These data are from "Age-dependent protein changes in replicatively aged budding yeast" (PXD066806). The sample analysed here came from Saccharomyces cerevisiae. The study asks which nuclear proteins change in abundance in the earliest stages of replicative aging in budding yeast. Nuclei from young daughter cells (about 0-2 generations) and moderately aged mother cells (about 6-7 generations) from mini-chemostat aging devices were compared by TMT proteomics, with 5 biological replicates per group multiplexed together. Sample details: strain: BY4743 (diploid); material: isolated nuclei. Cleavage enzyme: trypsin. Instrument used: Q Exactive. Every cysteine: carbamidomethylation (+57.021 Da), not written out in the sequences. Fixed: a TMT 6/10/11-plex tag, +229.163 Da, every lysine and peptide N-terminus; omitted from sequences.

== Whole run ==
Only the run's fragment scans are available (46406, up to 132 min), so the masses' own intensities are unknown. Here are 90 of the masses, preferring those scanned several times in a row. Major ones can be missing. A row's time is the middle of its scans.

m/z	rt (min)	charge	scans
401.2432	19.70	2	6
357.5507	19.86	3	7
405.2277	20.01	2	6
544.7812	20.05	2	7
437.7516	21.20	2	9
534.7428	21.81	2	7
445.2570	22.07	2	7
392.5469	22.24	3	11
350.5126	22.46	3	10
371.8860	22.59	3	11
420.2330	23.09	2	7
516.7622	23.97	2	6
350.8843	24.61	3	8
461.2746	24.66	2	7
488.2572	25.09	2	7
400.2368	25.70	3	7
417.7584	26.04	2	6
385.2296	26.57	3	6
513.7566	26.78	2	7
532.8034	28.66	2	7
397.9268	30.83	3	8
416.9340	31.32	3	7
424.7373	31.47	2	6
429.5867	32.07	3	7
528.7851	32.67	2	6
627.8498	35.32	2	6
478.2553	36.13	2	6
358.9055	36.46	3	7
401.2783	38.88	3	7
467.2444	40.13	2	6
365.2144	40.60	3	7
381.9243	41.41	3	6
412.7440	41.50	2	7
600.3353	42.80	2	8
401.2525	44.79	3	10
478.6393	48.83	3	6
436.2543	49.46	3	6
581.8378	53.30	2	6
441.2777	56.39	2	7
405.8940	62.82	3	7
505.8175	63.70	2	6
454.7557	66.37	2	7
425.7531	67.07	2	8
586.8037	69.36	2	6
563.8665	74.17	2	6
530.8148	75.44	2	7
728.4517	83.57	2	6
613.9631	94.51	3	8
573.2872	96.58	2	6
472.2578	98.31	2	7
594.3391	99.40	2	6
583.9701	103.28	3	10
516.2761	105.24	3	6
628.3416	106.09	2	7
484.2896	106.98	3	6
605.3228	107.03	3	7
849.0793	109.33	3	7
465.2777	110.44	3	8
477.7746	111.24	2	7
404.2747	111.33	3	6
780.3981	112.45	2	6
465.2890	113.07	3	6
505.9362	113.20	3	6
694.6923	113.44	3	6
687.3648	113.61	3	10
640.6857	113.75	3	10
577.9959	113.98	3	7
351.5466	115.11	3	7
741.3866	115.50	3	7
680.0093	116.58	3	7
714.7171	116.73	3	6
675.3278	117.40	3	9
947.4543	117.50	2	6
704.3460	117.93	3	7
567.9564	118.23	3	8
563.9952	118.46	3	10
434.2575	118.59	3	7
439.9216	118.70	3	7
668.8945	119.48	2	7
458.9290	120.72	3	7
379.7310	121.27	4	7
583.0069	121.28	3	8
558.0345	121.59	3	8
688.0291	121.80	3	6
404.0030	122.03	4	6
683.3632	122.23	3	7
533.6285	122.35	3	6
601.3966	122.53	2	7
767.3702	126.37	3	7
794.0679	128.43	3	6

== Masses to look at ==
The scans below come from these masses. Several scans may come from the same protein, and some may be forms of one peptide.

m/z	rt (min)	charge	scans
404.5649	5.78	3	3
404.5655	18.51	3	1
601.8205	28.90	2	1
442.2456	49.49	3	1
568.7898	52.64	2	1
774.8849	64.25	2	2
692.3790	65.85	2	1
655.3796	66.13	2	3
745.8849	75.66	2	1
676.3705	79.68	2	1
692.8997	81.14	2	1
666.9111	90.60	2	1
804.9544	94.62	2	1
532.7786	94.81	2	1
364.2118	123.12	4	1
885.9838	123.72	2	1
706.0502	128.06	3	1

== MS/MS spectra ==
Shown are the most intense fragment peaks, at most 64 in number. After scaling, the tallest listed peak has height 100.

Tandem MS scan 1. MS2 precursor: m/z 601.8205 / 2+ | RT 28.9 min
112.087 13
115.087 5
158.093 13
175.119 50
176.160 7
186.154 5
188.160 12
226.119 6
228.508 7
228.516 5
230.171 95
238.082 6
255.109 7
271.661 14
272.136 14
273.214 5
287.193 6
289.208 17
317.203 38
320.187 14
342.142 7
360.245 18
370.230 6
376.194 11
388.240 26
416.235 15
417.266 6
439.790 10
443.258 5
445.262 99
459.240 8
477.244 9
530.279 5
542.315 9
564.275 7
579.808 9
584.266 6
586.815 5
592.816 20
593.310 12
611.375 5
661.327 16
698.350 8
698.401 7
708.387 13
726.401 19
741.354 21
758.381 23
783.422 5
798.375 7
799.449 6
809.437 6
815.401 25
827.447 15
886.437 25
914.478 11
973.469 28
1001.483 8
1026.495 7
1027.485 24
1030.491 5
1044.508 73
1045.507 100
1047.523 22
Top candidate: SAGPPSTSNR
Assignment confidence: near certain, 99%
Alternatives: none close
From: Cruciform DNA-recognizing protein 1 (CRP1, P38845)
Ions assigned: 445.262 -> b3+, 230.171 -> cleaved tag, 175.119 -> y1+, 317.203 -> b1+, 388.240 -> b2+, 815.401 -> y8+, 886.437 -> y9+, 758.381 -> y7+, 741.354 -> y7-NH3+, 592.816 -> parent-H2O++, 726.401 -> b6+, 360.245 -> a2+, 289.208 -> a1+, 661.327 -> y6+, 827.447 -> b7+, 272.136 -> y2-NH3+, 708.387 -> b6-H2O+, 158.093 -> y1-NH3+, 112.087 -> immonium R-NH3, 593.310 -> parent-NH3++, 914.478 -> b8+, 376.194 -> y3+, 542.315 -> b4+, 477.244 -> y4+, 798.375 -> y8-NH3+, 698.401 -> a6+, 564.275 -> y5+, 809.437 -> b7-H2O+, 226.119 -> internal AGP, 799.449 -> a7+, 370.230 -> b2-H2O+, 417.266 -> a3+, 584.266 -> internal PPSTSN

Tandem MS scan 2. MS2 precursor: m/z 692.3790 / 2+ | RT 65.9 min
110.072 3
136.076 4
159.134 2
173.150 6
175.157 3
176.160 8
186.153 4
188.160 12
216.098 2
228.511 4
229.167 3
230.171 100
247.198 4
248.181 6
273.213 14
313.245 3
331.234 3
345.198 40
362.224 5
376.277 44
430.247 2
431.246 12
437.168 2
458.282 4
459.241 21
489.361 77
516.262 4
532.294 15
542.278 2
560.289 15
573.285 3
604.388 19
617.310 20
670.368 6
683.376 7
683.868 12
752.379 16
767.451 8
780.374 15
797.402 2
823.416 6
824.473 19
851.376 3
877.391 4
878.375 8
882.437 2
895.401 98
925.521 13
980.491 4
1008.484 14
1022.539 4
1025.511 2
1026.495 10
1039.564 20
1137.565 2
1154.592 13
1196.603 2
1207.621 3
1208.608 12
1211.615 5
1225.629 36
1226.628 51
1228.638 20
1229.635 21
Top candidate: DNTGYDLK
Assignment confidence: near certain, 99%
Alternatives: none close
From: D-2-hydroxyglutarate--pyruvate transhydrogenase DLD3 (DLD3, P39976) (or a close relative)
Ions assigned: 230.171 -> cleaved tag, 895.401 -> b6+, 489.361 -> y2+, 376.277 -> y1+, 345.198 -> b1+, 459.241 -> b2+, 1039.564 -> y7+, 617.310 -> b4+, 824.473 -> y5+, 604.388 -> y3+, 752.379 -> a5+, 560.289 -> b3+, 532.294 -> a3+, 780.374 -> b5+, 1008.484 -> b7+, 925.521 -> y6+, 431.246 -> a2+, 683.868 -> parent-NH3++, 878.375 -> b6-NH3+, 767.451 -> y4+, 683.376 -> parent-H2O++, 877.391 -> b6-H2O+, 1022.539 -> y7-NH3+, 136.076 -> immonium Y, 980.491 -> a7+, 542.278 -> b3-H2O+, 216.098 -> internal NT, 437.168 -> internal TGYD

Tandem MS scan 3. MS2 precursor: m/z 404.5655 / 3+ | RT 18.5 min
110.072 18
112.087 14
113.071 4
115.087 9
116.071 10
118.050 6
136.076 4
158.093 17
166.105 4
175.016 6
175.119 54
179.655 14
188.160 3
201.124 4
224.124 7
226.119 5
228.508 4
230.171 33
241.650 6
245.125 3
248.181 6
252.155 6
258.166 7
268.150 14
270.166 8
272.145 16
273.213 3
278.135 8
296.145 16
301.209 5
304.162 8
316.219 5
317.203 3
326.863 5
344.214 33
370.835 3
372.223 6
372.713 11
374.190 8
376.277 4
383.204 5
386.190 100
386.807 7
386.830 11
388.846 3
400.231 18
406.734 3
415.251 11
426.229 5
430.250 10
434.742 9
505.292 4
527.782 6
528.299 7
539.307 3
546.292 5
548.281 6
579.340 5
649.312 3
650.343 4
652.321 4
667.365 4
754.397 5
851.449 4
Top candidate: NPSQRPQR
Assignment confidence: very likely, 95%
Alternatives: none close
From: Small ribosomal subunit protein eS10B (RPS10B, P46784)
Ions assigned: 175.119 -> y1+, 230.171 -> cleaved tag, 344.214 -> b1+, 400.231 -> y3+, 158.093 -> y1-NH3+, 112.087 -> immonium R-NH3, 434.742 -> y7++, 528.299 -> b3+, 316.219 -> a1+, 754.397 -> y6-NH3+, 426.229 -> y7-NH3++, 383.204 -> y3-NH3+, 851.449 -> y7-NH3+, 667.365 -> y5-NH3+, 406.734 -> b5++, 539.307 -> y4-NH3+

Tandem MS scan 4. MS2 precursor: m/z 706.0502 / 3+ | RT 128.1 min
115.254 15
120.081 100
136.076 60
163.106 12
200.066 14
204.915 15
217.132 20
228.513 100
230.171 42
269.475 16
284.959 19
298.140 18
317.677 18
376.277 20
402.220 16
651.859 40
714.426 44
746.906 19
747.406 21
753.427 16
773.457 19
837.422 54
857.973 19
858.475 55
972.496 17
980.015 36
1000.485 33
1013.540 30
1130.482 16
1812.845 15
Top candidate: no reliable match

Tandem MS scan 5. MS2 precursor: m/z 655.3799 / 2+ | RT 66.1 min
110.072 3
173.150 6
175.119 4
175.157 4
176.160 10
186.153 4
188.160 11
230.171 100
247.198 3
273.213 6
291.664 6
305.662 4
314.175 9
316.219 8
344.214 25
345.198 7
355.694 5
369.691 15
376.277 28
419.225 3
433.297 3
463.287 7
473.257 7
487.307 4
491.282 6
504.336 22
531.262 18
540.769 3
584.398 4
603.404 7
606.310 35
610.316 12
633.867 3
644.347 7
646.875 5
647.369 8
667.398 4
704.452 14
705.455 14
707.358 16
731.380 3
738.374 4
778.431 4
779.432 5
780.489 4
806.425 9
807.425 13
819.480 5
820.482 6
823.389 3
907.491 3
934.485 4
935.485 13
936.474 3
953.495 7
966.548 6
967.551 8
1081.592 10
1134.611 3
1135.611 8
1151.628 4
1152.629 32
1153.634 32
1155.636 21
Top candidate: NFDTVQK
Assignment confidence: near certain, 99%
Alternatives: none close
From: D-2-hydroxyglutarate--pyruvate transhydrogenase DLD3 (DLD3, P39976)
Ions assigned: 230.171 -> cleaved tag, 606.310 -> b3+, 376.277 -> y1+, 344.214 -> b1+, 504.336 -> y2+, 707.358 -> b4+, 704.452 -> y4+, 806.425 -> b5+, 316.219 -> a1+, 603.404 -> y3+, 463.287 -> a2+, 491.282 -> b2+, 966.548 -> y6+, 819.480 -> y5+, 487.307 -> y2-NH3+, 778.431 -> a5+, 934.485 -> b6+

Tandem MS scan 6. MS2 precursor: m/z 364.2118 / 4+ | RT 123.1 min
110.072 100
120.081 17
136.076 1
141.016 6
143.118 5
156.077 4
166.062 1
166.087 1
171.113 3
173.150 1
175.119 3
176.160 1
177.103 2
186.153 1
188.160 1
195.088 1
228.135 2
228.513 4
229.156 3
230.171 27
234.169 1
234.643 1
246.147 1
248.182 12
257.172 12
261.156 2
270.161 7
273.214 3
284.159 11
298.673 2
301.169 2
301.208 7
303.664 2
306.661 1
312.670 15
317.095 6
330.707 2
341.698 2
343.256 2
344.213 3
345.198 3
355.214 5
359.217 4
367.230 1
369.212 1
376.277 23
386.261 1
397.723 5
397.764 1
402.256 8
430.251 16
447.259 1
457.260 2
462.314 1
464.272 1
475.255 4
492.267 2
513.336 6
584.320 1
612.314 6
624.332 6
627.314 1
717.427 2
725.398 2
Top candidate: AEHGIGFHK
Assignment confidence: near certain, 99%
Alternatives: none close
From: D-2-hydroxyglutarate--pyruvate transhydrogenase DLD3 (DLD3, P39976)
Ions assigned: 110.072 -> immonium H, 230.171 -> cleaved tag, 376.277 -> y1+, 120.081 -> immonium F, 430.251 -> b2+, 312.670 -> b4++, 257.172 -> y2++, 284.159 -> b3++, 402.256 -> a2+, 301.208 -> b1+, 624.332 -> b4+, 513.336 -> y2+, 143.118 -> internal GI-CO, 397.723 -> b6++, 359.217 -> y4++, 273.214 -> a1+, 171.113 -> internal GI, 228.135 -> internal GIG, 717.427 -> y4+, 330.707 -> y3++, 303.664 -> b4-H2O++, 369.212 -> b5++, 195.088 -> internal HG

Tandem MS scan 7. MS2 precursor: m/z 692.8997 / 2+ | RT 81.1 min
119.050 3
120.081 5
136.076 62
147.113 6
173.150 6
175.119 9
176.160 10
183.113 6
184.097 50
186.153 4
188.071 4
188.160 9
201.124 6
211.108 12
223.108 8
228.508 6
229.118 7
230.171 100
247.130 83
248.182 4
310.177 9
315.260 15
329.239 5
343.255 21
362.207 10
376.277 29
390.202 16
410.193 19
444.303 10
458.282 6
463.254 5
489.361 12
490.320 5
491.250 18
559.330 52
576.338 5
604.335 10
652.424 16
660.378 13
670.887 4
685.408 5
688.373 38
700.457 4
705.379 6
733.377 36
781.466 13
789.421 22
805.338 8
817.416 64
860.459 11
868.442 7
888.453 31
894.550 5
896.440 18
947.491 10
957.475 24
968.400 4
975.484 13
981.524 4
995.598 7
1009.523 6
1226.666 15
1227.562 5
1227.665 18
Top candidate: CTIEYLK
Assignment confidence: near certain, 99%
Alternatives: none close
From: D-2-hydroxyglutarate--pyruvate transhydrogenase DLD3 (DLD3, P39976)
Ions assigned: 230.171 -> cleaved tag, 136.076 -> immonium Y, 733.377 -> b4+, 376.277 -> y1+, 896.440 -> b5+, 491.250 -> b2+, 390.202 -> b1+, 652.424 -> y3+, 781.466 -> y4+, 489.361 -> y2+, 604.335 -> b3+, 362.207 -> a1+, 995.598 -> y6+, 868.442 -> a5+, 705.379 -> a4+, 1009.523 -> b6+, 894.550 -> y5+, 576.338 -> a3+, 463.254 -> a2+, 981.524 -> a6+

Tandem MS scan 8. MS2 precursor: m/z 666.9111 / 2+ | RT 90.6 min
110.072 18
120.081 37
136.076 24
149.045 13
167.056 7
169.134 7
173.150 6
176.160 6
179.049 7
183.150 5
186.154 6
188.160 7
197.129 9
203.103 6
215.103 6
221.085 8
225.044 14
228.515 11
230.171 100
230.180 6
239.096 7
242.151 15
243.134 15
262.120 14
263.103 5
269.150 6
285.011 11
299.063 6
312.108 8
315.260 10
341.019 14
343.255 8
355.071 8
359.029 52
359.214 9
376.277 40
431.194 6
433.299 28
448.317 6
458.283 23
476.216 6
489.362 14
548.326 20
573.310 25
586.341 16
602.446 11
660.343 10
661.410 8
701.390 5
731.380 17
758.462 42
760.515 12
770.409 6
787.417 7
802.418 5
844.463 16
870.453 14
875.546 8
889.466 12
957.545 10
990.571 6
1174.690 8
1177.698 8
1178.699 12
Top candidate: IDDSALLK
Assignment confidence: near certain, 99%
Alternatives: none close
From: Phosphatidylinositol 4-kinase STT4 (STT4, P37297)
Ions assigned: 230.171 -> cleaved tag, 376.277 -> y1+, 573.310 -> b3+, 458.283 -> b2+, 731.380 -> b5+, 844.463 -> b6+, 489.362 -> y2+, 760.515 -> y5+, 602.446 -> y3+, 660.343 -> b4+, 315.260 -> a1+, 957.545 -> b7+, 343.255 -> b1+, 875.546 -> y6+, 990.571 -> y7+

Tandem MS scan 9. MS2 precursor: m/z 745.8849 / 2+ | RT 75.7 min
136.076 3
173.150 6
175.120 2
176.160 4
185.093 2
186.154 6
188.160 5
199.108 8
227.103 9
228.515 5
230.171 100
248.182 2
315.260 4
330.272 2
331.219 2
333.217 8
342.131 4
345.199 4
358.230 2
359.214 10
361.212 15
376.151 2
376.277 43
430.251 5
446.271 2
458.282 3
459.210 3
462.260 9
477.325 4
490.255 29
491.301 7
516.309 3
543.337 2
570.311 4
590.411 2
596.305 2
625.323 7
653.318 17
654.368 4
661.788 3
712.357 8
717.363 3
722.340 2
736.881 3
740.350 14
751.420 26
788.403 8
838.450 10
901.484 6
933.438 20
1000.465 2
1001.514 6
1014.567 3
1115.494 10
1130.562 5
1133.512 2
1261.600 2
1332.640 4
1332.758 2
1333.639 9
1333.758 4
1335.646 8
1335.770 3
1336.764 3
Top candidate: MEYSPYDK
Assignment confidence: near certain, 99%
Alternatives: none close
From: Phosphatidylinositol 4-kinase STT4 (STT4, P37297)
Ions assigned: 230.171 -> cleaved tag, 376.277 -> y1+, 490.255 -> b2+, 751.420 -> y4+, 653.318 -> b3+, 361.212 -> b1+, 740.350 -> b4+, 1115.494 -> b7+, 838.450 -> y5+, 462.260 -> a2+, 333.217 -> a1+, 712.357 -> a4+, 625.323 -> a3+, 491.301 -> y2+, 1001.514 -> y6+, 1130.562 -> y7+, 654.368 -> y3+, 136.076 -> immonium Y, 736.881 -> parent-H2O++, 1000.465 -> b6+, 722.340 -> b4-H2O+, 185.093 -> internal SP, 376.151 -> internal PYD

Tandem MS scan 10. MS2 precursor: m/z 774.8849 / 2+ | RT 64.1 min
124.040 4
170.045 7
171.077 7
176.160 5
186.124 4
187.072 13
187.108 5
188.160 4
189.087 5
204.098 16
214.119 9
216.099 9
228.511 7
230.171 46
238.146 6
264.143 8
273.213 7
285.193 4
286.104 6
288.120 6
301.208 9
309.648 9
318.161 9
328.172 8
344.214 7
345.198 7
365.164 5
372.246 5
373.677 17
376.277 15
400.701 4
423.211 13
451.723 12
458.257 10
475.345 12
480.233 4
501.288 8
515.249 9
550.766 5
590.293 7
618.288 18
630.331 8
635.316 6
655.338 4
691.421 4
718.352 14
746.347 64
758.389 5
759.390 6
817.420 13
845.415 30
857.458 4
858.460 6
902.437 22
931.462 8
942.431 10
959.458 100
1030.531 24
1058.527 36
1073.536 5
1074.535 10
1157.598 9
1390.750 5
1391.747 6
Top candidate: NNCQVGGVVSTNA
Assignment confidence: near certain, 99%
Alternatives: none close
From: D-2-hydroxyglutarate--pyruvate transhydrogenase DLD3 (DLD3, P39976)
Ions assigned: 959.458 -> b7+, 746.347 -> b4+, 230.171 -> cleaved tag, 1058.527 -> b8+, 845.415 -> b5+, 1030.531 -> a8+, 902.437 -> b6+, 618.288 -> b3+, 204.098 -> y2+, 718.352 -> a4+, 187.072 -> y2-NH3+, 817.420 -> a5+, 458.257 -> b2+, 942.431 -> b7-NH3+, 1157.598 -> b9+, 214.119 -> internal VGG, 216.099 -> internal TN, 931.462 -> a7+, 590.293 -> a3+, 171.077 -> internal ST-H2O, 344.214 -> b1+, 288.120 -> y3-NH3+, 187.108 -> internal VS, 189.087 -> internal ST

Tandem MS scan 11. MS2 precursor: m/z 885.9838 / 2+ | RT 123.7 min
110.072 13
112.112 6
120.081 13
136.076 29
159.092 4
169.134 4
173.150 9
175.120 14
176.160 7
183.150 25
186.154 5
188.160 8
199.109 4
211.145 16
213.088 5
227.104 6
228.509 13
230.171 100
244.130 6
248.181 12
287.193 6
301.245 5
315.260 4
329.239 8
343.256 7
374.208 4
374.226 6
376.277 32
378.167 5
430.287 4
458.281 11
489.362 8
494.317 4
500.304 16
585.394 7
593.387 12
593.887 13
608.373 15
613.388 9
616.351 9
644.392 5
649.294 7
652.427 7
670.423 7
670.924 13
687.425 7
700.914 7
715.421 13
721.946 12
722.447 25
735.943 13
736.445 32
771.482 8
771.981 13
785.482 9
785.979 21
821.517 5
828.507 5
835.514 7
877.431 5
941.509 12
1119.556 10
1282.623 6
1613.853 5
Relative to scan 7, the neutral mass is about 386.17 Da heavier. The peaks in common include scan 7's y1+, y2+ and y3+. Moved by the same mass: that scan's b2+ to 877.431 (b6+ here), b4+ to 1119.556 (b8+ here), b5+ to 1282.623 (b9+ here).
Top candidate: GSIECTIEYLK
Assignment confidence: near certain, 99%
Alternatives: none close
From: D-2-hydroxyglutarate--pyruvate transhydrogenase DLD3 (DLD3, P39976)
Ions assigned: 230.171 -> cleaved tag, 376.277 -> y1+, 136.076 -> immonium Y, 1119.556 -> b8+, 616.351 -> b4+, 489.362 -> y2+, 652.427 -> y3+, 1282.623 -> b9+, 374.226 -> b2+, 287.193 -> b1+, 877.431 -> b6+

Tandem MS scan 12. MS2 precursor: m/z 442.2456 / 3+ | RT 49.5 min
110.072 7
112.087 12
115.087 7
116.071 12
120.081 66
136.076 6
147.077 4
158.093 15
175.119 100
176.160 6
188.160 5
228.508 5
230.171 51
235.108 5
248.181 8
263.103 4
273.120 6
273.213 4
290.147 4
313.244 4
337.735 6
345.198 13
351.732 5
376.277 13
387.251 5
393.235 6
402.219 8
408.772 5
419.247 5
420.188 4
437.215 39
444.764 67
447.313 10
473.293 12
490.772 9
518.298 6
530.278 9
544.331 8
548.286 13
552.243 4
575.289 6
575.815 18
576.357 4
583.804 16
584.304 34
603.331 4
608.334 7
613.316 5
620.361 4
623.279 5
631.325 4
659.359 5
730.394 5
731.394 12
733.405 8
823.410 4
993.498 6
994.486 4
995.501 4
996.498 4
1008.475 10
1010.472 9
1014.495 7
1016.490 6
Top candidate: DKADFDR
Assignment confidence: near certain, 99%
Alternatives: none close
From: D-2-hydroxyglutarate--pyruvate transhydrogenase DLD3 (DLD3, P39976)
Ions assigned: 175.119 -> y1+, 444.764 -> b4++, 120.081 -> immonium F, 230.171 -> cleaved tag, 437.215 -> y3+, 575.815 -> b6++, 158.093 -> y1-NH3+, 345.198 -> b1+, 112.087 -> immonium R-NH3, 490.772 -> y6++, 544.331 -> internal KAD, 518.298 -> b5++, 273.120 -> y2-NH3+, 623.279 -> y5+, 387.251 -> b3++, 235.108 -> internal DF-CO, 351.732 -> b2++, 290.147 -> y2+, 552.243 -> y4+, 420.188 -> y3-NH3+, 263.103 -> internal DF

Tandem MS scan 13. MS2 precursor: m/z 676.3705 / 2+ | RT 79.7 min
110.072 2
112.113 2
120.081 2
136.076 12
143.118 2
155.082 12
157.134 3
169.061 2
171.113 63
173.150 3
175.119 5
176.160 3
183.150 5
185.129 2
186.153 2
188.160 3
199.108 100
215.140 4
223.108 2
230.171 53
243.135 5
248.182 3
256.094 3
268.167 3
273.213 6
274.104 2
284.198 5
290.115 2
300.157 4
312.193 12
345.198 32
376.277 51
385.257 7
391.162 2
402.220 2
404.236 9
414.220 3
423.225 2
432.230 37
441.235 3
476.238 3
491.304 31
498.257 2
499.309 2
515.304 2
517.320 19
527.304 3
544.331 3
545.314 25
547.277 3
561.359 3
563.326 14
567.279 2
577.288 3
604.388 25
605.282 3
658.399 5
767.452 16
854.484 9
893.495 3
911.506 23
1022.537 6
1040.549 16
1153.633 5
Top candidate: no confident match

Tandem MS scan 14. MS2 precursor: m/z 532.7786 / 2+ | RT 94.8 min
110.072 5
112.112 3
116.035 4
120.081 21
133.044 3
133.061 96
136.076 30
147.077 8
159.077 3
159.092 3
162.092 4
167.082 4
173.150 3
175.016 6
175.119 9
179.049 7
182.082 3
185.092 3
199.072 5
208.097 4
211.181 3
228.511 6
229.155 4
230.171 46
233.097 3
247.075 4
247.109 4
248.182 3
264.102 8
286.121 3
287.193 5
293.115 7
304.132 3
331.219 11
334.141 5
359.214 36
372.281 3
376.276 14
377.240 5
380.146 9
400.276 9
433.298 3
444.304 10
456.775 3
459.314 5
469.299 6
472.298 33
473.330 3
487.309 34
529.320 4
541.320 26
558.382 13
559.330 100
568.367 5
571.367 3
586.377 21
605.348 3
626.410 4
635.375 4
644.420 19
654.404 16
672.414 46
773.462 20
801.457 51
Top candidate: ELSLEMN
Assignment confidence: near certain, 98%
Alternatives: none close
From: Phosphatidylinositol 4-kinase STT4 (STT4, P37297)
Ions assigned: 559.330 -> b3+, 133.061 -> y1+, 801.457 -> b5+, 672.414 -> b4+, 230.171 -> cleaved tag, 359.214 -> b1+, 472.298 -> b2+, 541.320 -> b3-H2O+, 773.462 -> a5+, 644.420 -> a4+, 654.404 -> b4-H2O+, 331.219 -> a1+, 444.304 -> a2+, 264.102 -> y2+, 116.035 -> y1-NH3+, 247.075 -> y2-NH3+

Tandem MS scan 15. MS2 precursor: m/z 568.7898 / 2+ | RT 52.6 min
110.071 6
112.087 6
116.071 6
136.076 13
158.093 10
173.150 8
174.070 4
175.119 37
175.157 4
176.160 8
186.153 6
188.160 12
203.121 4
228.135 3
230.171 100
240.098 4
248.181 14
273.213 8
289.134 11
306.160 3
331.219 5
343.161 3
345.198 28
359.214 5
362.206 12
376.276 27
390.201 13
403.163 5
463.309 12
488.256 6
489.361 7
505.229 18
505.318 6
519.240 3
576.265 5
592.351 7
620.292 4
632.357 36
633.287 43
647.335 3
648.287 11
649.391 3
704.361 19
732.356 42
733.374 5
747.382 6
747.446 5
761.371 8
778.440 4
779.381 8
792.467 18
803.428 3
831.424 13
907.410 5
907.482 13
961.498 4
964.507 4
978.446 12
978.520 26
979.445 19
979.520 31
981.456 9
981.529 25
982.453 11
Top candidate: CDAGVVMR
Assignment confidence: near certain, 99%
Alternatives: none close
From: D-2-hydroxyglutarate--pyruvate transhydrogenase DLD3 (DLD3, P39976)
Ions assigned: 230.171 -> cleaved tag, 633.287 -> b4+, 732.356 -> b5+, 175.119 -> y1+, 632.357 -> y6+, 704.361 -> a5+, 505.229 -> b2+, 831.424 -> b6+, 390.201 -> b1+, 362.206 -> a1+, 289.134 -> y2-NH3+, 158.093 -> y1-NH3+, 747.382 -> y7+, 112.087 -> immonium R-NH3, 576.265 -> b3+, 343.161 -> internal DAGV, 306.160 -> y2+, 228.135 -> internal AGV, 803.428 -> a6+

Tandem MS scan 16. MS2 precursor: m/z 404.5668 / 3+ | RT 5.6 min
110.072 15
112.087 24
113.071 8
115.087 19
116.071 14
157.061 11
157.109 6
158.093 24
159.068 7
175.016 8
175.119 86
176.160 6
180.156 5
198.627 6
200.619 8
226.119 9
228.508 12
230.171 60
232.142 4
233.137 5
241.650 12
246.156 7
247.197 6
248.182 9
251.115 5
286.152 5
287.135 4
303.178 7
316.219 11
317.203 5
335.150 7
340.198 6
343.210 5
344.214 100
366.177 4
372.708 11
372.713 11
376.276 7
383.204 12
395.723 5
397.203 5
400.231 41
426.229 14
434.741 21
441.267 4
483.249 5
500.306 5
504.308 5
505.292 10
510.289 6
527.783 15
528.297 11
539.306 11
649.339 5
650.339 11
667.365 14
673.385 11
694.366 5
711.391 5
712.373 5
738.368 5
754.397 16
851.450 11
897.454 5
The same precursor as scan 3, but 13 min earlier. Shared peaks include scan 3's b1+, b3+, y1+, y3+ and y7++.
Top candidate: NPSQRPQR
Assignment confidence: near certain, 99%
Alternatives: none close
From: Small ribosomal subunit protein eS10B (RPS10B, P46784)
Ions assigned: 344.214 -> b1+, 175.119 -> y1+, 230.171 -> cleaved tag, 400.231 -> y3+, 112.087 -> immonium R-NH3, 158.093 -> y1-NH3+, 434.741 -> y7++, 754.397 -> y6-NH3+, 426.229 -> y7-NH3++, 667.365 -> y5-NH3+, 383.204 -> y3-NH3+, 539.306 -> y4-NH3+, 316.219 -> a1+, 851.450 -> y7-NH3+, 528.297 -> b3+, 226.119 -> internal PQ, 200.619 -> y3++, 303.178 -> y2+, 157.109 -> y1-H2O+, 510.289 -> b3-H2O+, 286.152 -> y2-NH3+, 694.366 -> internal PSQRPQ, 500.306 -> a3+, 441.267 -> b2+

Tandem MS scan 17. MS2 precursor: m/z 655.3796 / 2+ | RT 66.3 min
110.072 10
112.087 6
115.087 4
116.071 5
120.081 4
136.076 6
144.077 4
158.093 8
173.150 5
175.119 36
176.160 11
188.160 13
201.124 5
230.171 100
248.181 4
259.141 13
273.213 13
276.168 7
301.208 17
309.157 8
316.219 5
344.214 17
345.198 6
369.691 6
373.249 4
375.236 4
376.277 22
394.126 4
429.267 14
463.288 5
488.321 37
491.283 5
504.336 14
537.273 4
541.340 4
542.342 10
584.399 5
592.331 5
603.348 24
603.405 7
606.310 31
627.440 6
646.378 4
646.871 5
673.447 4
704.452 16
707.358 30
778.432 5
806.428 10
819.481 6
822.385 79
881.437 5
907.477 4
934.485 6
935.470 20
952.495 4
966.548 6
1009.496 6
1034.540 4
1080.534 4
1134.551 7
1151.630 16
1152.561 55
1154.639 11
Same precursor as scan 5 and at about the same time. The peaks in common include that scan's b5+, b6+, y1+, y2+, y3+, y4+, y5+ and y6+.
Top candidate: NFDTVQK
Assignment confidence: near certain, 99%
Alternatives: none close
From: D-2-hydroxyglutarate--pyruvate transhydrogenase DLD3 (DLD3, P39976)
Ions assigned: 230.171 -> cleaved tag, 606.310 -> b3+, 707.358 -> b4+, 376.277 -> y1+, 344.214 -> b1+, 704.452 -> y4+, 504.336 -> y2+, 806.428 -> b5+, 603.405 -> y3+, 934.485 -> b6+, 966.548 -> y6+, 819.481 -> y5+, 316.219 -> a1+, 778.432 -> a5+, 646.871 -> parent-NH3++, 463.288 -> a2+, 491.283 -> b2+, 120.081 -> immonium F, 646.378 -> parent-H2O++

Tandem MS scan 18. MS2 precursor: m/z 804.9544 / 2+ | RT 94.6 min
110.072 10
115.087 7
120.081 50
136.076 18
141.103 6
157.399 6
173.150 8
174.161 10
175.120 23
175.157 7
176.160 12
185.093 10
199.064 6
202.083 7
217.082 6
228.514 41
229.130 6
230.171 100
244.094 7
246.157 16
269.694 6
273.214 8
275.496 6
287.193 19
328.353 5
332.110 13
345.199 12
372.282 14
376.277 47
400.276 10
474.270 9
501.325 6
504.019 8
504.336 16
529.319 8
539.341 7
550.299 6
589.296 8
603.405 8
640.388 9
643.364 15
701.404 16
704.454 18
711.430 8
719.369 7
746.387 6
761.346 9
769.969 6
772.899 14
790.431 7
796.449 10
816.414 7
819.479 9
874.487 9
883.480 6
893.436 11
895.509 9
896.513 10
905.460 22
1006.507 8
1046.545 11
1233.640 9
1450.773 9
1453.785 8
Against scan 5, the neutral mass is about 299.15 Da heavier. Recurring here: that scan's y1+, y2+, y3+, y4+ and y5+. Moved by the same mass: that scan's b1+ to 643.364 (b4+ here), b2+ to 790.431 (b5+ here), b3+ to 905.460 (b6+ here), b4+ to 1006.507 (b7+ here), b6+ to 1233.640 (b9+ here).
Top candidate: GIENFDTVQK
Assignment confidence: near certain, 99%
Alternatives: none close
From: D-2-hydroxyglutarate--pyruvate transhydrogenase DLD3 (DLD3, P39976)
Ions assigned: 230.171 -> cleaved tag, 120.081 -> immonium F, 376.277 -> y1+, 905.460 -> b6+, 287.193 -> b1+, 704.454 -> y4+, 504.336 -> y2+, 643.364 -> b4+, 372.282 -> a2+, 400.276 -> b2+, 796.449 -> parent-NH3++, 819.479 -> y5+, 1233.640 -> b9+, 1006.507 -> b7+, 529.319 -> b3+, 603.405 -> y3+, 790.431 -> b5+, 501.325 -> a3+

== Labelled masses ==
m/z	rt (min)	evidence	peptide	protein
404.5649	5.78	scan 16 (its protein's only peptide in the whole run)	NPSQRPQR	RPS10B (rests on one peptide)
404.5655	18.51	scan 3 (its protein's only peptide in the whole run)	NPSQRPQR	RPS10B (rests on one peptide)
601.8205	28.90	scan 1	SAGPPSTSNR	CRP1
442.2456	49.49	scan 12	DKADFDR	DLD3
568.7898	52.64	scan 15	CDAGVVMR	DLD3
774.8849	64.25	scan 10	NNCQVGGVVSTNA	DLD3
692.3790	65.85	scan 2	DNTGYDLK	DLD3 (or a close relative)
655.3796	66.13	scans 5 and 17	NFDTVQK	DLD3
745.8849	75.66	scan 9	MEYSPYDK	STT4
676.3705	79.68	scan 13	unknown	-
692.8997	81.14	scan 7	CTIEYLK	DLD3
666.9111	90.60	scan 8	IDDSALLK	STT4
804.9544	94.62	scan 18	GIENFDTVQK	DLD3
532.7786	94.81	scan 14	ELSLEMN	STT4
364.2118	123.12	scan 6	AEHGIGFHK	DLD3
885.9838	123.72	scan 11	GSIECTIEYLK	DLD3
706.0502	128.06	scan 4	unknown	-

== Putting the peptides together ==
- Scans 2, 5, 6, 7, 10, 11, 12, 15, 17 and 18: 9 peptides of D-2-hydroxyglutarate--pyruvate transhydrogenase DLD3 (DLD3, P39976). These scans cover residues 136-143, 164-176, 213-220, 253-262, 284-294, 345-351 and 453-461 of its 496 residues. 1 of the peptides could also come from a close relative.
- Scans 8, 9 and 14: 3 peptides of Phosphatidylinositol 4-kinase STT4 (STT4, P37297). These scans cover residues 599-606, 742-748 and 1168-1175 of its 1900 residues.